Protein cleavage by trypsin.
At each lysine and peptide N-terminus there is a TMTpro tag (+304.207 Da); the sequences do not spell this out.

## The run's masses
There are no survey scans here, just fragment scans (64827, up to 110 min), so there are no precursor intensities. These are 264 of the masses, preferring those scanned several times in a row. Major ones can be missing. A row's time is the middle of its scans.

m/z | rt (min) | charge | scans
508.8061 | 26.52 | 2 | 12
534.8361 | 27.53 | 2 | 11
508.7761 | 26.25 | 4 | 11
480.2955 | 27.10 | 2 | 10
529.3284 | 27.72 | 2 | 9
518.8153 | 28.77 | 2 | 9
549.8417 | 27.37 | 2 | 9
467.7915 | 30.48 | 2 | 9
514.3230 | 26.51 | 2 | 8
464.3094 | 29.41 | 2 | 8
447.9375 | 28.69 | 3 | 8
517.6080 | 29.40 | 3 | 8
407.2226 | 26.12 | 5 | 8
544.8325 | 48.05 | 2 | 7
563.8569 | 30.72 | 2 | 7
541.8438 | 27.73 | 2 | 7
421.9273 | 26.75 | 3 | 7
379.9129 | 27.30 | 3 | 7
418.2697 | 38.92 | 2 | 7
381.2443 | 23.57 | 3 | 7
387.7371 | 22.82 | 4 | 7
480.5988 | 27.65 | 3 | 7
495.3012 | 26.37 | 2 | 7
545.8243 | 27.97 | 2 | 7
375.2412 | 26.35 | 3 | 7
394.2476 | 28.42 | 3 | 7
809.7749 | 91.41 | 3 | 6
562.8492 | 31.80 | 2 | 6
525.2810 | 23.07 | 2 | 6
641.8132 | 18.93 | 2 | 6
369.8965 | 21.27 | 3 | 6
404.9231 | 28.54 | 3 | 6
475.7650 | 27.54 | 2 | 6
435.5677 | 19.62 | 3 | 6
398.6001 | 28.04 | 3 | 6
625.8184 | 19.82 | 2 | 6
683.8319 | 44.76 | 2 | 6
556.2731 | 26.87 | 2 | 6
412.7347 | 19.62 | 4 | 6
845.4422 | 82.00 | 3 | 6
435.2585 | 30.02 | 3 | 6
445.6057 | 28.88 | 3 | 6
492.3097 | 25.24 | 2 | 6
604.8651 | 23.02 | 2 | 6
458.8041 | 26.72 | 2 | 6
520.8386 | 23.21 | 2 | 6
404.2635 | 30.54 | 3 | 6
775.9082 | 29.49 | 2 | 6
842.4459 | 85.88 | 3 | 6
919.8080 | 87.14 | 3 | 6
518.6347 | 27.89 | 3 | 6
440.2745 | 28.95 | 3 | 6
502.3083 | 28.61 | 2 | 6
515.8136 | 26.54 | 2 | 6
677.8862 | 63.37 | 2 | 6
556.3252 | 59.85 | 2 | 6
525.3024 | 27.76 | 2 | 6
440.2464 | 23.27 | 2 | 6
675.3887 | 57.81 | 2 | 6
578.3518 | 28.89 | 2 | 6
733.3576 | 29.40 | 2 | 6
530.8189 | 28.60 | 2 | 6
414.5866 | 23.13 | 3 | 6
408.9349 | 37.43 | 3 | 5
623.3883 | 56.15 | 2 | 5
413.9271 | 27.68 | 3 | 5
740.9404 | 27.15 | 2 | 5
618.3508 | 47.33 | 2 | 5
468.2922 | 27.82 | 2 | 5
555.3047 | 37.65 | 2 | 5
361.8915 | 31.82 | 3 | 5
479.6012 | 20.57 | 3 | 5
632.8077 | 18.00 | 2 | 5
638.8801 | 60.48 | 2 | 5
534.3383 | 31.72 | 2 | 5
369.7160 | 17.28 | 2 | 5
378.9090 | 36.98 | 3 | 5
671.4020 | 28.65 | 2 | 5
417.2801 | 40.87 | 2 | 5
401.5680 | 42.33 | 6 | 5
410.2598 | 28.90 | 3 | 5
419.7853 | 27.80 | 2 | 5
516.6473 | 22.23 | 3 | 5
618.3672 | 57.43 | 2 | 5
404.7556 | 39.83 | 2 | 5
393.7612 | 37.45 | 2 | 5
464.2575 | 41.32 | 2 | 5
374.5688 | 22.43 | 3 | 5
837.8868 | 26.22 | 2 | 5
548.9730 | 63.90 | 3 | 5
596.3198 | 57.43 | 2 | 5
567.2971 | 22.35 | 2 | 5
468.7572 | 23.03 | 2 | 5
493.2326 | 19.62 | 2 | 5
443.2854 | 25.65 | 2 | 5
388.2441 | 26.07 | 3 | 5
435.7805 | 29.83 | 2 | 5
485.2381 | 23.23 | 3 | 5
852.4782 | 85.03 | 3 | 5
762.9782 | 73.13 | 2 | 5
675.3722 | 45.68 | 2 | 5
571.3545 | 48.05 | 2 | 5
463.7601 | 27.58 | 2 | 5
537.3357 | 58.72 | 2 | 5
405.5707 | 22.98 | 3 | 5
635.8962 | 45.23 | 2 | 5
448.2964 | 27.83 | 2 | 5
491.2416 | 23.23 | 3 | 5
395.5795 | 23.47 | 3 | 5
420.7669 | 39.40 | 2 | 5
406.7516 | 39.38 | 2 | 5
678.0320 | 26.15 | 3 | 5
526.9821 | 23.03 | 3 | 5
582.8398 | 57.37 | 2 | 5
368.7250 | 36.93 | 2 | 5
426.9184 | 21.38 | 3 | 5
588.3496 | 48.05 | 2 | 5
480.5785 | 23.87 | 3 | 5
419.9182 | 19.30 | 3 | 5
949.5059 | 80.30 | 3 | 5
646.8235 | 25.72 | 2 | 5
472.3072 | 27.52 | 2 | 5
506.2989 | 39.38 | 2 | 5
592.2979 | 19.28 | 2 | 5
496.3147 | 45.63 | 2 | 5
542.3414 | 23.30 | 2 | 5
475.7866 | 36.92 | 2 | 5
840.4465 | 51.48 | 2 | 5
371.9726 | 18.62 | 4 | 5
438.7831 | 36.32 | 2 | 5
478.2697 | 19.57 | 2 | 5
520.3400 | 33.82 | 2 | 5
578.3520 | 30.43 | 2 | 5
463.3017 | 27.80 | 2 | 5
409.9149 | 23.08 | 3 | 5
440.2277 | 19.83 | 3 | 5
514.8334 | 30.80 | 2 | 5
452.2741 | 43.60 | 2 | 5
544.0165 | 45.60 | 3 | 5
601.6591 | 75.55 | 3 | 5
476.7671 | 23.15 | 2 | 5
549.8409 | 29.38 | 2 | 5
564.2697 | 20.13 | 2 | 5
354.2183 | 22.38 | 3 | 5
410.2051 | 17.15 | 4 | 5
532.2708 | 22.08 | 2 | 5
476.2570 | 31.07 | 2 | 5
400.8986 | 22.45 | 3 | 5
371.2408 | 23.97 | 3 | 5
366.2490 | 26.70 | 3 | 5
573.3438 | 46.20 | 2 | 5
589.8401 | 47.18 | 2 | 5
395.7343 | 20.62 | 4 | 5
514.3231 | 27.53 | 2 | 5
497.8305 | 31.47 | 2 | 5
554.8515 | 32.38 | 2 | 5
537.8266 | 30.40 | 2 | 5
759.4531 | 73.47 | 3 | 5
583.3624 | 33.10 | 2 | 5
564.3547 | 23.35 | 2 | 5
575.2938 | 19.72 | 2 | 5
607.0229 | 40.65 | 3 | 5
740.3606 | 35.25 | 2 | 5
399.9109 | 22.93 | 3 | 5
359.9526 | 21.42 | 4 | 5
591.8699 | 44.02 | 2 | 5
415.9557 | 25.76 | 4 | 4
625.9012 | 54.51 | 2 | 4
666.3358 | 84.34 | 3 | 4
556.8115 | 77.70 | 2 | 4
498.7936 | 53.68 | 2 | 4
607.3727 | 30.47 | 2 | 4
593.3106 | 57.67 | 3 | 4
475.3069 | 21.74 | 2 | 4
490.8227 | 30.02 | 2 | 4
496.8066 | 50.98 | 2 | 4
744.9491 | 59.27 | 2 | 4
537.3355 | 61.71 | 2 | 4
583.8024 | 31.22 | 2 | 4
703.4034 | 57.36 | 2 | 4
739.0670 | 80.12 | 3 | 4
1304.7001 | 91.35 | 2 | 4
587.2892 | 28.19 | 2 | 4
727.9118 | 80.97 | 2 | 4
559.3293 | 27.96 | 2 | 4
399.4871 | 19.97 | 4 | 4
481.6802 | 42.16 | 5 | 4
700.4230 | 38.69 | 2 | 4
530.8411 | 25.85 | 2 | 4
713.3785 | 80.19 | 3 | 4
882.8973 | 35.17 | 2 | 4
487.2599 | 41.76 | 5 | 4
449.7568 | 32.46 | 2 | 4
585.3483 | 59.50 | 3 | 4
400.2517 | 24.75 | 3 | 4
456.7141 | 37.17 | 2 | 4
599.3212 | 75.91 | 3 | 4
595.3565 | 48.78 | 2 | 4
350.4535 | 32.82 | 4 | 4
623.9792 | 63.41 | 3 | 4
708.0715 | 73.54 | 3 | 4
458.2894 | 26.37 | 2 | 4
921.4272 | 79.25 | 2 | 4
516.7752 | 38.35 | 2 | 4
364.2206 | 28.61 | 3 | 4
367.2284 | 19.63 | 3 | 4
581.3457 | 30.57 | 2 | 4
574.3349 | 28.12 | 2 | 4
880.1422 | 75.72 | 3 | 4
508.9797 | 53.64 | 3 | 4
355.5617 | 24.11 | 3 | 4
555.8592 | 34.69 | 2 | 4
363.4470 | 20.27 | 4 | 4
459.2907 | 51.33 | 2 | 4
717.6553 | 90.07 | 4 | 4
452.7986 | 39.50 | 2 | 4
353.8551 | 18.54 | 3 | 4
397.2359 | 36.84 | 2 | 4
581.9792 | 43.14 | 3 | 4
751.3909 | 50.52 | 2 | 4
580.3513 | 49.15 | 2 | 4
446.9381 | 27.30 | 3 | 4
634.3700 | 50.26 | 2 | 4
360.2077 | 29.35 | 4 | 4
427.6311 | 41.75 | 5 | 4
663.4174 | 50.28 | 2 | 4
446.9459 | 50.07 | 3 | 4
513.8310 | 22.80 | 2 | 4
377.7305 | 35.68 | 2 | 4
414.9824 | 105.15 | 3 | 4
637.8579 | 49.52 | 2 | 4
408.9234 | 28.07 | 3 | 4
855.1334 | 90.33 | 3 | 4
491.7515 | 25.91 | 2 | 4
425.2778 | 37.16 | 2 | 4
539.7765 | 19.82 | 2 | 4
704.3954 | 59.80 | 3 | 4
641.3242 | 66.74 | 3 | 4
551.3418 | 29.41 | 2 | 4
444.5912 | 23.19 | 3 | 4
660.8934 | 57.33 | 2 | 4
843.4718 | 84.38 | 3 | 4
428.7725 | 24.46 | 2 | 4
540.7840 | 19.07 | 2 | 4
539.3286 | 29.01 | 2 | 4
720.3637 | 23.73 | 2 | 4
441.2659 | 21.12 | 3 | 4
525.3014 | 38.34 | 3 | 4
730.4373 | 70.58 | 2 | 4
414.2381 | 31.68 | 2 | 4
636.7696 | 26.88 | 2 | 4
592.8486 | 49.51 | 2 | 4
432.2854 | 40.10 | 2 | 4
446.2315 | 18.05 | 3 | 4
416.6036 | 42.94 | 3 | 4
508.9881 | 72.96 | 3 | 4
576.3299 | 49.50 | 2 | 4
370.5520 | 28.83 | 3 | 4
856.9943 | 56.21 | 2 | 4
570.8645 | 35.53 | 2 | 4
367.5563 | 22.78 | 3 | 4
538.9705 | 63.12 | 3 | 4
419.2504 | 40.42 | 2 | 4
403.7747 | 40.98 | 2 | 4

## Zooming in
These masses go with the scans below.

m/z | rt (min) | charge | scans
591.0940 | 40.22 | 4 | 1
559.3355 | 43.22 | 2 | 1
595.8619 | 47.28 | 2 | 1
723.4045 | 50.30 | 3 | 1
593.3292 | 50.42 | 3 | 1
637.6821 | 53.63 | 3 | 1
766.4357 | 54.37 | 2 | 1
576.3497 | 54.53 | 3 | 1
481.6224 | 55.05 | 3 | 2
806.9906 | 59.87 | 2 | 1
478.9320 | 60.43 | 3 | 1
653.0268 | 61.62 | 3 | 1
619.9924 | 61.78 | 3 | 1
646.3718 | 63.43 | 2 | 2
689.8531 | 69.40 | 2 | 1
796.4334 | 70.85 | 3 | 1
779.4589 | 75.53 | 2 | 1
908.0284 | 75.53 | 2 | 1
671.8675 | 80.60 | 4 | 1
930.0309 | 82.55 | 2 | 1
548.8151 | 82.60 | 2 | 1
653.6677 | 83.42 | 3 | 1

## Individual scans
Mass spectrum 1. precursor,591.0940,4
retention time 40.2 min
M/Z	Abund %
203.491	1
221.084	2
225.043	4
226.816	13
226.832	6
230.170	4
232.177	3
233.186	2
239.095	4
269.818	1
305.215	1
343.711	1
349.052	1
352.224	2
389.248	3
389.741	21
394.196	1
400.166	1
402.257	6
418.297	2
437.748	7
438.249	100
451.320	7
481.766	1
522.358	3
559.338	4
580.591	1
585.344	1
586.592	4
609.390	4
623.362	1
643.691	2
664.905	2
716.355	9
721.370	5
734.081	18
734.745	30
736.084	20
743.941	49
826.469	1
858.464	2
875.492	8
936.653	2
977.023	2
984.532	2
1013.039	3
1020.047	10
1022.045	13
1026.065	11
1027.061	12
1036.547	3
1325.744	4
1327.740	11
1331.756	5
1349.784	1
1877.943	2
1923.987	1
Hits:
1) LREGN(deam)SAGKETSAK (confident, 99%)
Fragment ions: 305.215 is intact tag, 343.711 is b3-NH3 2+, 352.224 is b3 2+, 418.297 is b1, 438.249 is b5 2+, 451.320 is y1, 481.766 is b6 2+, 522.358 is y2, 586.592 is p-H2O 4+, 609.390 is y3, 664.905 is y7 2+, 743.941 is y9 2+, 826.469 is b10 2+, 858.464 is b5-NH3, 875.492 is b5

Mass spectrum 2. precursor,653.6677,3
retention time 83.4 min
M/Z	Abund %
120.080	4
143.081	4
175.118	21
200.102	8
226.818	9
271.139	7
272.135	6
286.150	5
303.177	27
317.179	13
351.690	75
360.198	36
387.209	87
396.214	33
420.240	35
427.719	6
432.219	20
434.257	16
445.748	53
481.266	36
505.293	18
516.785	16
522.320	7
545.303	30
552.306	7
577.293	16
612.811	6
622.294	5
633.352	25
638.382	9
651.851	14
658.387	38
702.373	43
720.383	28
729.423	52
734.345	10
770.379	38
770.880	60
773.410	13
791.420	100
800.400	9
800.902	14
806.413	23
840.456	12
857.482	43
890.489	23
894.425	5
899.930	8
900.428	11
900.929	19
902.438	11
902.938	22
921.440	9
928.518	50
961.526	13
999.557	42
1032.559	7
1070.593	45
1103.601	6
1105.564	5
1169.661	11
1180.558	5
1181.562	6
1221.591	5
Hits:
1) DYRDAIDALFDANR (confident, 99%)
Fragment ions: 120.080 is Imm-F, 175.118 is y1, 272.135 is y2-NH3, 360.198 is y3, 420.240 is b1, 427.719 is b4 2+, 577.293 is b7 2+, 612.811 is b8 2+, 622.294 is y5, 770.379 is y13 2+, 770.880 is y13 2+ isotope, 800.400 is b11 2+, 800.902 is b11 2+ isotope, 806.413 is y7, 921.440 is y8, 1105.564 is y10
Further peaks fit a co-eluting peptide: EAQSAVAAAQALLEQR/3 at m/z 654.03, with 303.177 is y2, 432.219 is y3, 505.293 is b2, 545.303 is y4, 633.352 is b3, 658.387 is y5, 720.383 is b4, 729.423 is y6, 791.420 is b5, 857.482 is y7, 890.489 is b6, 928.518 is y8, 961.526 is b7, 999.557 is y9, 1032.559 is b8, 1070.593 is y10, 1103.601 is b9, 1169.661 is y11

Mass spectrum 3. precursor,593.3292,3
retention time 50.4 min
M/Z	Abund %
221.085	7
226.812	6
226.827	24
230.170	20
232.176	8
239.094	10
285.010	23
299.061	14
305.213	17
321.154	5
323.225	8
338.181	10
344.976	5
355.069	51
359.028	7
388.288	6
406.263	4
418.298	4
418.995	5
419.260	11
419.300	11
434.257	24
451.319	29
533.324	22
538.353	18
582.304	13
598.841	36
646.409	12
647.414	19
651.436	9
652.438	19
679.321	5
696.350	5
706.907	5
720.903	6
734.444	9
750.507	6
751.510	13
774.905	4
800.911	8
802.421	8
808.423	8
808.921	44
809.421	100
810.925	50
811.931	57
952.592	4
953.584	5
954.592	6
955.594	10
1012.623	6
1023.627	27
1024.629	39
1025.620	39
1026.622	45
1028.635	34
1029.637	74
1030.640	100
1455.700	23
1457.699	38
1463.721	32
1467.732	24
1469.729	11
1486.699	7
Hits:
1) SEEKNPFYR (fairly confident, 90%)
Fragment ions: 305.213 is intact tag, 321.154 is y2-NH3, 338.181 is y2, 582.304 is y4, 598.841 is b5 2+, 679.321 is y5-NH3, 696.350 is y5, 720.903 is b7 2+, 802.421 is b8 2+

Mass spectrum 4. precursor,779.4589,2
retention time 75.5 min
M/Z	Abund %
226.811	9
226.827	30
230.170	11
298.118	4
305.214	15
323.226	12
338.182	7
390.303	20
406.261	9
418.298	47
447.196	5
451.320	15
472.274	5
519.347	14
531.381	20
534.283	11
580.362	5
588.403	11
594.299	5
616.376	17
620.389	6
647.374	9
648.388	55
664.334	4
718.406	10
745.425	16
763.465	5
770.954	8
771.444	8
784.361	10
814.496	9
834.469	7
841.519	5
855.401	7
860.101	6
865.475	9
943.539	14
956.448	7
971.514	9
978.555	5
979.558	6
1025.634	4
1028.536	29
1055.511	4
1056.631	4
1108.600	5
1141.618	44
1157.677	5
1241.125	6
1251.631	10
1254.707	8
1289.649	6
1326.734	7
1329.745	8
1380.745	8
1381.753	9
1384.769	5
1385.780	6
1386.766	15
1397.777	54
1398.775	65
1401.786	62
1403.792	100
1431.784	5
Hits:
1) NDLAFLEK (fairly confident, 90%)
Fragment ions: 305.214 is intact tag, 451.320 is y1, 534.283 is b2, 580.362 is y2, 647.374 is b3, 718.406 is b4, 770.954 is p-NH3 2+, 865.475 is b5, 978.555 is b6

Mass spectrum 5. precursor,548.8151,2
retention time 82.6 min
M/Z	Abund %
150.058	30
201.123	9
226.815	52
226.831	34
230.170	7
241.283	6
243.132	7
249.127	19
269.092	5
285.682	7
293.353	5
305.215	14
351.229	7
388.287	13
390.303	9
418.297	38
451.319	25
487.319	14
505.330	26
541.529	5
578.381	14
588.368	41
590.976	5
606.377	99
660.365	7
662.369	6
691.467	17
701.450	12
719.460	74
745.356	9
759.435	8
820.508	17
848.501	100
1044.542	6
Hits:
1) LSTLEVM (confident, 99%)
Fragment ions: 150.058 is y1, 243.132 is internal LE, 249.127 is y2, 305.215 is intact tag, 390.303 is a1, 418.297 is b1, 487.319 is b2-H2O, 505.330 is b2, 578.381 is a3, 588.368 is b3-H2O, 606.377 is b3, 691.467 is a4, 701.450 is b4-H2O, 719.460 is b4, 820.508 is a5, 848.501 is b5

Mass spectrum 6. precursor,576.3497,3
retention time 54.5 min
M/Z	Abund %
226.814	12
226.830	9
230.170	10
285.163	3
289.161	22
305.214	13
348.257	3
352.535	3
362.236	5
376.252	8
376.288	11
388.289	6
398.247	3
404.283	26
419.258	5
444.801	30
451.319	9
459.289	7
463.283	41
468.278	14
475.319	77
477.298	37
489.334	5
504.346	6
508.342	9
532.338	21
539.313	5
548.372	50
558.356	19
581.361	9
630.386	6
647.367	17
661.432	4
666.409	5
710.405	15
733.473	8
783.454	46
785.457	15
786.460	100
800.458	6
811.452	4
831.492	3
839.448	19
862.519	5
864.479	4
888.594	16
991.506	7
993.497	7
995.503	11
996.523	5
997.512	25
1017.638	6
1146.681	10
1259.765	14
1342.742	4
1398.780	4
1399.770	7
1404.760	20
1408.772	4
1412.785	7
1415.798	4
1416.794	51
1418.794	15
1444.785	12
Hits:
1) YIEEPIKAR (fairly confident, 90%)
Fragment ions: 305.214 is intact tag, 444.801 is y5 2+, 468.278 is b1, 581.361 is b2, 630.386 is y8 2+, 661.432 is y3-NH3, 710.405 is b3, 811.452 is a4, 839.448 is b4, 888.594 is y5, 1017.638 is y6, 1146.681 is y7, 1259.765 is y8

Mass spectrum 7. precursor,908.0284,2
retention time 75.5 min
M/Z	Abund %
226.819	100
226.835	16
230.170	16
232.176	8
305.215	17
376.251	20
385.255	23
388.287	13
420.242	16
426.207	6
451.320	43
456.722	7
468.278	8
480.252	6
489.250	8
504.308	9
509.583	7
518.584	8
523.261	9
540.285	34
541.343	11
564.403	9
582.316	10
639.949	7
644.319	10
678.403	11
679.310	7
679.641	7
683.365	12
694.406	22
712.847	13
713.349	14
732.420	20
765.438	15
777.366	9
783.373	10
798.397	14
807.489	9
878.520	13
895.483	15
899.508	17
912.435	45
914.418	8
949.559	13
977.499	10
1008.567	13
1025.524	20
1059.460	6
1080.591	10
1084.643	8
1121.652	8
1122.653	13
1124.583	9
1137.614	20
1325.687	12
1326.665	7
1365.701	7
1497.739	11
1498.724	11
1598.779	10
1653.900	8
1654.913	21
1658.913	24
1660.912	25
Hits:
1) AQLDYLINEK (confident, 99%)
Fragment ions: 305.215 is intact tag, 376.251 is b1, 451.320 is y1, 504.308 is b2, 694.406 is y3, 732.420 is b4, 807.489 is y4, 895.483 is b5, 899.508 is p-NH3 2+, 1008.567 is b6, 1121.652 is b7

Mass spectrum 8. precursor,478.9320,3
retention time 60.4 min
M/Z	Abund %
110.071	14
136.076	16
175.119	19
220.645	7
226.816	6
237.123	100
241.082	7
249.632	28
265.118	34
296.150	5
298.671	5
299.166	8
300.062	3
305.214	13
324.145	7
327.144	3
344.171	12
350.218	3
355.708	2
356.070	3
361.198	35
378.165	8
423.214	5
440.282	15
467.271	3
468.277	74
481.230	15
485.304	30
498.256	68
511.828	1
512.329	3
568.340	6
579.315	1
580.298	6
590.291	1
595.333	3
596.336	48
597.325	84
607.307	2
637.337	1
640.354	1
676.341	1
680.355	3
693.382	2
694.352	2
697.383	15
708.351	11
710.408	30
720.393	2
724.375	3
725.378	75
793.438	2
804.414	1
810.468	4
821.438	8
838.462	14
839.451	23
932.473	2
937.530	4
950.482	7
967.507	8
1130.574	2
Hits:
1) YQEIVHWR (confident, 99%)
Fragment ions: 110.071 is Imm-H, 136.076 is Imm-Y, 175.119 is y1, 249.632 is y3 2+, 296.150 is internal HW-CO, 299.166 is y4 2+, 305.214 is intact tag, 324.145 is internal HW, 344.171 is y2-NH3, 350.218 is internal IVH, 355.708 is y5 2+, 361.198 is y2, 423.214 is internal VHW, 440.282 is a1, 468.277 is b1, 481.230 is y3-NH3, 498.256 is y3, 568.340 is a2, 579.315 is b2-NH3, 580.298 is y4-NH3, 596.336 is b2, 597.325 is y4, 693.382 is y5-NH3, 697.383 is a3, 708.351 is b3-NH3, 710.408 is y5, 725.378 is b3, 810.468 is a4, 821.438 is b4-NH3, 838.462 is b4, 839.451 is y6, 937.530 is b5, 950.482 is y7-NH3, 967.507 is y7

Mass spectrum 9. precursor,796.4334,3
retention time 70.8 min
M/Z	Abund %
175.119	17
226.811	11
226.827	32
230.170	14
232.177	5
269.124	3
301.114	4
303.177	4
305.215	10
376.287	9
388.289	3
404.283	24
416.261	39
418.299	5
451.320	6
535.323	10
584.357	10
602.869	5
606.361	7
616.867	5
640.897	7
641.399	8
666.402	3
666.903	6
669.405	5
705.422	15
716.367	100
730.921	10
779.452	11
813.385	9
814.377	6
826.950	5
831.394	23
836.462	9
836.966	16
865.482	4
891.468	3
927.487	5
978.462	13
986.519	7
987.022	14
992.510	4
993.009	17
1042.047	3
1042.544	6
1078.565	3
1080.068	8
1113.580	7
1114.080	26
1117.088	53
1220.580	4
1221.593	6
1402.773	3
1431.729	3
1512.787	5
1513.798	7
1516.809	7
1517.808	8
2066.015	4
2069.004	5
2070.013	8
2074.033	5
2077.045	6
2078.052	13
Hits:
1) VMAEKLEFN(deam)GQDLQR (confident, 99%)
Fragment ions: 175.119 is y1, 301.114 is internal N(deam)GQ, 303.177 is y2, 305.215 is intact tag, 376.287 is a1, 404.283 is b1, 416.261 is y3, 535.323 is b2, 584.357 is b5 2+, 606.361 is b3, 640.897 is b6 2+, 641.399 is b6 2+ isotope, 705.422 is b7 2+, 716.367 is y6, 813.385 is y7-H2O, 826.950 is y11 2+, 831.394 is y7, 836.462 is b9 2+, 836.966 is b9 2+ isotope, 891.468 is y12 2+, 978.462 is y8, 986.519 is b12 2+, 987.022 is b12 2+ isotope, 992.510 is y14 2+, 1220.580 is y10

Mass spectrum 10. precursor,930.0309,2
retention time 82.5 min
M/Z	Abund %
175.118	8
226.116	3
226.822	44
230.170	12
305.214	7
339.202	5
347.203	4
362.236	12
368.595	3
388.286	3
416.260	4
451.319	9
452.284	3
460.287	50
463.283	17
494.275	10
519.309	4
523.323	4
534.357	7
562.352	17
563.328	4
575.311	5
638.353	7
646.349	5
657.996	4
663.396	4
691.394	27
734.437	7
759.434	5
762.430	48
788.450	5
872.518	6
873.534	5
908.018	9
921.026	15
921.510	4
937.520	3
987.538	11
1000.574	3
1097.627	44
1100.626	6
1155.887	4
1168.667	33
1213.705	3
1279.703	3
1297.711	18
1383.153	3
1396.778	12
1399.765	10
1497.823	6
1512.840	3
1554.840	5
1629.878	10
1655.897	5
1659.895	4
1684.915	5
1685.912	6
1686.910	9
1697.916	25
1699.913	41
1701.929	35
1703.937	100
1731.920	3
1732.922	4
Hits:
1) GTVEAPQLLADITAR (confident, 99%)
Fragment ions: 175.118 is y1, 226.116 is internal PQ, 305.214 is intact tag, 339.202 is internal PQL, 347.203 is y3, 362.236 is b1, 452.284 is internal PQLL, 460.287 is y4, 463.283 is b2, 523.323 is internal PQLLA, 534.357 is a3, 562.352 is b3, 575.311 is y5, 638.353 is internal PQLLAD, 646.349 is y6, 663.396 is a4, 691.394 is b4, 734.437 is a5, 759.434 is y7, 762.430 is b5, 872.518 is y8, 921.026 is p-H2O 2+, 921.510 is p-NH3 2+, 987.538 is b7, 1000.574 is y9, 1097.627 is y10, 1100.626 is b8, 1168.667 is y11, 1213.705 is b9, 1279.703 is y12-H2O, 1297.711 is y12, 1396.778 is y13, 1399.765 is b11, 1497.823 is y14, 1512.840 is b12

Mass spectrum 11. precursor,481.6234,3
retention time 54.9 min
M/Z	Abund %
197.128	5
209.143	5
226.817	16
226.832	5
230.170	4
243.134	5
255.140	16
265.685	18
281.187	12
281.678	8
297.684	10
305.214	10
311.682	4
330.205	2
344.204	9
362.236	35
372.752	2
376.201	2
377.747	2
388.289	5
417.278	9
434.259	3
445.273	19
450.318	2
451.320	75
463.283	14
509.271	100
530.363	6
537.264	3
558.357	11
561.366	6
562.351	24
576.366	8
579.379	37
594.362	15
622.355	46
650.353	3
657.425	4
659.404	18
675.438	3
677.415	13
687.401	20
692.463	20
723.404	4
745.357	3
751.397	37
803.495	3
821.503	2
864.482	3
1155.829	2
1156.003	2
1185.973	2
Hits:
1) GM(ox)IELQK (confident, 99%)
Fragment ions: 243.134 is internal IE, 281.678 is y2-NH3 2+, 305.214 is intact tag, 362.236 is b1, 445.273 is b2-CH4SO, 451.320 is y1, 509.271 is b2, 558.357 is b3-CH4SO, 561.366 is y2-H2O, 562.351 is y2-NH3, 579.379 is y2, 594.362 is a3, 622.355 is b3, 675.438 is y3-NH3, 687.401 is b4-CH4SO, 692.463 is y3, 723.404 is a4, 751.397 is b4, 803.495 is y4-H2O, 821.503 is y4, 864.482 is b5

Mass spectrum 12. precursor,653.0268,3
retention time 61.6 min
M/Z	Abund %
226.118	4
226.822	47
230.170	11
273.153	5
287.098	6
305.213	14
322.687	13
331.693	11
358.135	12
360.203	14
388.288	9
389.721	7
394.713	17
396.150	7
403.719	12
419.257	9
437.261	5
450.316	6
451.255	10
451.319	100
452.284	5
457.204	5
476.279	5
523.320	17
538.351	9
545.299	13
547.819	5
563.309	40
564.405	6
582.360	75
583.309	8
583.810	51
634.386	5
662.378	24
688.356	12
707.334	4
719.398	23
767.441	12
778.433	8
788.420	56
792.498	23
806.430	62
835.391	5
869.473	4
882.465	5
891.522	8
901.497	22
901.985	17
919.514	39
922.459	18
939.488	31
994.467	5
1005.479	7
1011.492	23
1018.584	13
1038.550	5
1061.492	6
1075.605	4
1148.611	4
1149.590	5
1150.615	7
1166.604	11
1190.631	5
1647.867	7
Hits:
1) NGSVGSLVGDNAMK (confident, 99%)
Fragment ions: 287.098 is internal GDN, 305.213 is intact tag, 358.135 is internal GDNA, 419.257 is b1, 451.319 is y1, 476.279 is b2, 545.299 is b3-H2O, 563.309 is b3, 582.360 is y2, 634.386 is a4, 662.378 is b4, 719.398 is b5, 767.441 is y4, 778.433 is a6, 788.420 is b6-H2O, 806.430 is b6, 882.465 is y5, 891.522 is a7, 901.497 is b7-H2O, 919.514 is b7, 922.459 is y6-NH3, 939.488 is y6, 1018.584 is b8, 1038.550 is y7, 1075.605 is b9, 1190.631 is b10

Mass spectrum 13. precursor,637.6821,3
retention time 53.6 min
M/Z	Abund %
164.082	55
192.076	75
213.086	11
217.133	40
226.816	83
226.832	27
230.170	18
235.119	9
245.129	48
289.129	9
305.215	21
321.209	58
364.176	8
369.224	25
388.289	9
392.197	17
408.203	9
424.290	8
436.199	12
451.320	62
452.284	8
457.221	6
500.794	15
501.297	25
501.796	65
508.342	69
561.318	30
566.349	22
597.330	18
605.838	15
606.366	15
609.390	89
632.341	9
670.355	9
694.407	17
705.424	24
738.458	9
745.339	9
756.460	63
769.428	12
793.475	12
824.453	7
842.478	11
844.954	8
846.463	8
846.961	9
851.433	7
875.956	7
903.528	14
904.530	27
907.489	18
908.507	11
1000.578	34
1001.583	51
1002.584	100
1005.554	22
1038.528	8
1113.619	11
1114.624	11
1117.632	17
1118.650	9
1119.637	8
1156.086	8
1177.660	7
Hits:
1) FM(ox)AVHPDVQDK (fairly confident, 90%)
Fragment ions: 305.215 is intact tag, 424.290 is a1, 451.320 is y1, 452.284 is b1, 566.349 is y2, 670.355 is b3, 694.407 is y3, 705.424 is b4-CH4SO, 769.428 is b4, 793.475 is y4, 908.507 is y5, 1005.554 is y6

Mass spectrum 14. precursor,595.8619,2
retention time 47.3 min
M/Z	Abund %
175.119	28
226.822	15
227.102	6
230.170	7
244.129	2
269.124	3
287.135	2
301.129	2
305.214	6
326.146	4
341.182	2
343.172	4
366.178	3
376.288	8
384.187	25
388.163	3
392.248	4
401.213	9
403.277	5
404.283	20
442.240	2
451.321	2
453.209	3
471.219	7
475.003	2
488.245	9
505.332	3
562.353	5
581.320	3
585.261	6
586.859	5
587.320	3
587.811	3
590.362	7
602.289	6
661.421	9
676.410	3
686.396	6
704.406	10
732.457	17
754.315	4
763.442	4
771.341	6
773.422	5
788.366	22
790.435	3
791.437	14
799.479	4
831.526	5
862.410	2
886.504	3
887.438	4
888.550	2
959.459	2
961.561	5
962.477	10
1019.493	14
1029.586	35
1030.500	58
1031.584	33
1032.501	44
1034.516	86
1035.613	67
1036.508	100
Hits:
1) SIGVAVGQR (fairly confident, 90%)
Fragment ions: 175.119 is y1, 305.214 is intact tag, 343.172 is y3-NH3, 392.248 is b1, 442.240 is y4-NH3, 505.332 is b2, 562.353 is b3, 586.859 is p-H2O 2+, 661.421 is b4, 686.396 is y7, 732.457 is b5, 799.479 is y8, 831.526 is b6, 888.550 is b7
Further peaks fit a co-eluting peptide: VWNSPER/2 at m/z 596.33, with 401.213 is y3, 488.245 is y4, 590.362 is b2, 602.289 is y5, 704.406 is b3, 788.366 is y6, 791.437 is b4

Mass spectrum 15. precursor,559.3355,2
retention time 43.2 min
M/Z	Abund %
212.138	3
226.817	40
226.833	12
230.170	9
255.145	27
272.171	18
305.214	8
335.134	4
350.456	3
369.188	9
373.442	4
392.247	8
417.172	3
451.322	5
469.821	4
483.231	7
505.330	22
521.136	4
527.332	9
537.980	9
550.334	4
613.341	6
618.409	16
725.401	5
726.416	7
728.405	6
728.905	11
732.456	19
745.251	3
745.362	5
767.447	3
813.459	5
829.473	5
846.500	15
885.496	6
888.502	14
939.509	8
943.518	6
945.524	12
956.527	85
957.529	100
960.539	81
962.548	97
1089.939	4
Hits:
1) SLINNPR (confident, 99%)
Fragment ions: 255.145 is y2-NH3, 272.171 is y2, 305.214 is intact tag, 369.188 is y3-NH3, 392.247 is b1, 483.231 is y4-NH3, 505.330 is b2, 550.334 is p-H2O 2+, 613.341 is y5, 618.409 is b3, 732.456 is b4, 829.473 is b5-NH3, 846.500 is b5

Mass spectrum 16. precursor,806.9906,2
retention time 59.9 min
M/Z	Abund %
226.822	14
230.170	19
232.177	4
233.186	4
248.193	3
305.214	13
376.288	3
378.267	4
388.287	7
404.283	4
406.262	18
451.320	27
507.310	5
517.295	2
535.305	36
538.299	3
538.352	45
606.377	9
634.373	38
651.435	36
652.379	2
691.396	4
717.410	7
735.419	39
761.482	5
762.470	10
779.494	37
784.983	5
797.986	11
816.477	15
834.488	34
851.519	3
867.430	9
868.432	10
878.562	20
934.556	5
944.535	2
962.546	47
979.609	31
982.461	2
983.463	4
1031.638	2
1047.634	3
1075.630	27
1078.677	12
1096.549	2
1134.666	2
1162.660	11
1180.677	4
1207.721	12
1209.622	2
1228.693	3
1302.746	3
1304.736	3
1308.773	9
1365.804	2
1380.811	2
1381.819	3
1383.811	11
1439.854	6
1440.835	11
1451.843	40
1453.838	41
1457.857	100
Hits:
1) TEVTVQLSK (confident, 99%)
Fragment ions: 305.214 is intact tag, 378.267 is a1, 406.262 is b1, 451.320 is y1, 507.310 is a2, 517.295 is b2-H2O, 535.305 is b2, 538.352 is y2, 606.377 is a3, 634.373 is b3, 651.435 is y3, 717.410 is b4-H2O, 735.419 is b4, 761.482 is y4-H2O, 762.470 is y4-NH3, 779.494 is y4, 797.986 is p-H2O 2+, 816.477 is b5-H2O, 834.488 is b5, 878.562 is y5, 934.556 is a6, 944.535 is b6-H2O, 962.546 is b6, 979.609 is y6, 1047.634 is a7, 1075.630 is b7, 1078.677 is y7, 1134.666 is a8, 1162.660 is b8, 1207.721 is y8

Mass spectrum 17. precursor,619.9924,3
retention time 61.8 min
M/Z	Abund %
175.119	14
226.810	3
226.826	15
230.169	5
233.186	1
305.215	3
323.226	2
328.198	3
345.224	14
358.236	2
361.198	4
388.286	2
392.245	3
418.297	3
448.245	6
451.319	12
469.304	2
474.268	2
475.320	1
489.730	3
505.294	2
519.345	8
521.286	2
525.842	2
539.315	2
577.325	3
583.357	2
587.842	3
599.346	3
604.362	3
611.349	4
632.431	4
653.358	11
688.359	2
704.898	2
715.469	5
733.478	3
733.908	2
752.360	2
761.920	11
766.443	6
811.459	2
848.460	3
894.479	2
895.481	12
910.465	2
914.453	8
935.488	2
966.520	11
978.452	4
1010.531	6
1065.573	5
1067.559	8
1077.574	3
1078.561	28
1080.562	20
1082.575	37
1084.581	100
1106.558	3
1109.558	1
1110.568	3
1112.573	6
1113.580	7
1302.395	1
Hits:
1) LTLTM(ox)PETM(ox)SIER (fairly confident, 90%)
Fragment ions: 175.119 is y1, 305.215 is intact tag, 418.297 is b1, 489.730 is y8 2+, 519.345 is b2, 632.431 is b3, 688.359 is y6-CH4SO, 715.469 is b4-H2O, 733.478 is b4, 752.360 is y6, 914.453 is y8-CH4SO, 978.452 is y8

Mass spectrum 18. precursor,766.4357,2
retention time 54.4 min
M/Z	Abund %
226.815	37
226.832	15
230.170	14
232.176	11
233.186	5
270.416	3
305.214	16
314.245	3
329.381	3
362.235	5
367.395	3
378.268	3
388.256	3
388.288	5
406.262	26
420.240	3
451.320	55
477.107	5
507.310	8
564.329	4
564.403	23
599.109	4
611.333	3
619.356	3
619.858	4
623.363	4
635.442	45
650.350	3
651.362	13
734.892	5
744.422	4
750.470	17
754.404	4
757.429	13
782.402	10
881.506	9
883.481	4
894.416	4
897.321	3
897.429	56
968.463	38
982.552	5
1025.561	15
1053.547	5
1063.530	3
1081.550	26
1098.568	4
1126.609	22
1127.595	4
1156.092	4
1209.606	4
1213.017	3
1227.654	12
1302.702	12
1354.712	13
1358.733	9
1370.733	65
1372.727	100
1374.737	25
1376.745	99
Hits:
1) TTGSMDALK (confident, 99%)
Fragment ions: 305.214 is intact tag, 378.268 is a1, 406.262 is b1, 451.320 is y1, 507.310 is b2, 564.329 is b3, 564.403 is y2, 623.363 is a4, 635.442 is y3, 651.362 is b4, 750.470 is y4, 754.404 is a5, 757.429 is p-H2O 2+, 782.402 is b5, 881.506 is y5, 897.429 is b6, 968.463 is b7, 1025.561 is y7, 1063.530 is b8-H2O, 1081.550 is b8, 1126.609 is y8

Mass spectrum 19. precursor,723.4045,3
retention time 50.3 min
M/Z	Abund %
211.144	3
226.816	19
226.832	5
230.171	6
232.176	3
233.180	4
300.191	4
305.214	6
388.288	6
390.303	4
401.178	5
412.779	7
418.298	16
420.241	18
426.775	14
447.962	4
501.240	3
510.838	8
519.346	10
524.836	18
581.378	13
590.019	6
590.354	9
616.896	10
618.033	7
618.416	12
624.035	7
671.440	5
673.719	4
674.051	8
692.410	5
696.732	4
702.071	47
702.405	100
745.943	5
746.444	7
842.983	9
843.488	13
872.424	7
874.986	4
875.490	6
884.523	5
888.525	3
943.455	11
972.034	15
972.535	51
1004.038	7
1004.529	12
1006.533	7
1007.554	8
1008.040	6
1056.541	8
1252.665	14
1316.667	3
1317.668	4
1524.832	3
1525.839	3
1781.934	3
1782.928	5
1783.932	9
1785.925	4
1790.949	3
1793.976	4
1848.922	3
Hits:
1) DKPVLAGNSIM(ox)QDR (fairly confident, 90%)
Fragment ions: 305.214 is intact tag, 401.178 is y3-NH3, 420.241 is b1, 426.775 is b2 2+, 501.240 is y4-CH4SO, 524.836 is b4 2+, 581.378 is b5 2+, 616.896 is b6 2+, 702.071 is p-CH4SO 3+, 702.405 is p-CH4SO 3+ isotope, 745.943 is b9 2+, 746.444 is b9 2+ isotope, 842.983 is y13-CH4SO 2+, 843.488 is y13-CH4SO 2+ isotope, 872.424 is y8-CH4SO, 874.986 is y13 2+, 875.490 is y13 2+ isotope, 943.455 is y9-CH4SO, 1056.541 is y10-CH4SO, 1252.665 is y12-CH4SO, 1316.667 is y12, 1317.668 is y12 isotope

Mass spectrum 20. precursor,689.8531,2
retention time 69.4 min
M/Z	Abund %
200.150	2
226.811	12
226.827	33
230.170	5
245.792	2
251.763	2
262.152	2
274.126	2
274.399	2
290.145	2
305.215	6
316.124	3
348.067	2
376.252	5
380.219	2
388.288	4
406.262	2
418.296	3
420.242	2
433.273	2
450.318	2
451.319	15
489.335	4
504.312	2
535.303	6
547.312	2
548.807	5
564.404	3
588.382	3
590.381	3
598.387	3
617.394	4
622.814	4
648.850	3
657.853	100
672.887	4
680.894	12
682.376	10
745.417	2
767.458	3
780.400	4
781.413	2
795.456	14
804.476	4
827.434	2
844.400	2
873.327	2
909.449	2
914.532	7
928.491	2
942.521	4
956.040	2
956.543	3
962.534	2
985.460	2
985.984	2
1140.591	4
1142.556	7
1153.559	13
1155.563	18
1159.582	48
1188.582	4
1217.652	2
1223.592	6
Hits:
1) TEFLFM(ox)DR (fairly confident, 90%)
Fragment ions: 290.145 is y2, 305.215 is intact tag, 406.262 is b1, 535.303 is b2, 657.853 is p-CH4SO 2+, 682.376 is b3, 767.458 is a4, 780.400 is y6-CH4SO, 795.456 is b4, 844.400 is y6, 909.449 is y7-CH4SO, 914.532 is a5, 942.521 is b5, 1140.591 is b7-CH4SO

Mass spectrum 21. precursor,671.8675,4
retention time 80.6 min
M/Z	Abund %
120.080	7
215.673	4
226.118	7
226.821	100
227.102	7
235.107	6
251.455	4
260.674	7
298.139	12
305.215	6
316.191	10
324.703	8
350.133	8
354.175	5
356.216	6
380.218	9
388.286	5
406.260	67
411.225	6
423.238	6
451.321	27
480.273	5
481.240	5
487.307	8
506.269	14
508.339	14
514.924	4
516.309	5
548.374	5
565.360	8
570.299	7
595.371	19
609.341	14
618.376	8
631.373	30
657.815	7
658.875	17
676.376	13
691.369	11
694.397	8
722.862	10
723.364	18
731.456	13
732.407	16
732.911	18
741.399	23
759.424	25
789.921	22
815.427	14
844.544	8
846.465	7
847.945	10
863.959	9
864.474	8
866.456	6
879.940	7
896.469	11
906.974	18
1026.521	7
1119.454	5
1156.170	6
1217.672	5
Hits:
1) TPQQLSFDFVEDATPRPK (confident, 99%)
Fragment ions: 120.080 is Imm-F, 305.215 is intact tag, 350.133 is internal SFD, 354.175 is internal PQQ, 406.260 is b1, 451.321 is y1, 487.307 is y6 2+, 548.374 is y2, 609.341 is y8 2+, 631.373 is b3, 658.875 is y9 2+, 732.407 is y10 2+, 732.911 is y10 2+ isotope, 759.424 is b4, 789.921 is y11 2+, 906.974 is y13 2+, 1217.672 is y8

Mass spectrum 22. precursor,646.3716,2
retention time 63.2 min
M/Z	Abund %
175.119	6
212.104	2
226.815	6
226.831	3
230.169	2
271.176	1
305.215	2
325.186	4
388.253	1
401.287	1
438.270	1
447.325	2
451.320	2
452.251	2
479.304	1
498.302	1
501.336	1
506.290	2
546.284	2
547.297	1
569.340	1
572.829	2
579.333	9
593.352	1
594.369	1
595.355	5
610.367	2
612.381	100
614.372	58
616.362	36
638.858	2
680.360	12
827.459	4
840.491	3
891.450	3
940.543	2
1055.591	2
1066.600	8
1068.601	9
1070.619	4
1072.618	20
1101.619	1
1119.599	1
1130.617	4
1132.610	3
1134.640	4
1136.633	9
Hits:
1) M(ox)LDPNLLR (fairly confident, 95%)
Fragment ions: 175.119 is y1, 271.176 is y2-NH3, 305.215 is intact tag, 325.186 is internal PNL, 401.287 is y3, 438.270 is internal PNLL, 452.251 is b1, 498.302 is y4-NH3, 501.336 is b2-CH4SO, 595.355 is y5-NH3, 612.381 is y5, 614.372 is p-CH4SO 2+, 616.362 is b3-CH4SO, 680.360 is b3, 827.459 is b5-CH4SO, 840.491 is y7, 891.450 is b5, 940.543 is b6-CH4SO

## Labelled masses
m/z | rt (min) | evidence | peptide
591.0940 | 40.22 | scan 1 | LREGN(deam)SAGKETSAK
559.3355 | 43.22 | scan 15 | SLINNPR
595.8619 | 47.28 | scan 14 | SIGVAVGQR
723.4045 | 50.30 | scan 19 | DKPVLAGNSIM(ox)QDR
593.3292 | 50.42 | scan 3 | SEEKNPFYR
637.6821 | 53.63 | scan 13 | FM(ox)AVHPDVQDK
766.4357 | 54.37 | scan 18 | TTGSMDALK
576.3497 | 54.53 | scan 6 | YIEEPIKAR
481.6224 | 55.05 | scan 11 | GM(ox)IELQK
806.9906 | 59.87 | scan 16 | TEVTVQLSK
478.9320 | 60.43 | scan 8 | YQEIVHWR
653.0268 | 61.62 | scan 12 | NGSVGSLVGDNAMK
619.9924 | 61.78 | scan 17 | LTLTM(ox)PETM(ox)SIER
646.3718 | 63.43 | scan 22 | M(ox)LDPNLLR
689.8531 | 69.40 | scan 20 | TEFLFM(ox)DR
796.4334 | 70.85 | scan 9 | VMAEKLEFN(deam)GQDLQR
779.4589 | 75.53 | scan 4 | NDLAFLEK
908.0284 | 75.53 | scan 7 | AQLDYLINEK
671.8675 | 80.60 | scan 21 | TPQQLSFDFVEDATPRPK
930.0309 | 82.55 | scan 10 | GTVEAPQLLADITAR
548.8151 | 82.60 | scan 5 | LSTLEVM
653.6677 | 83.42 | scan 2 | DYRDAIDALFDANR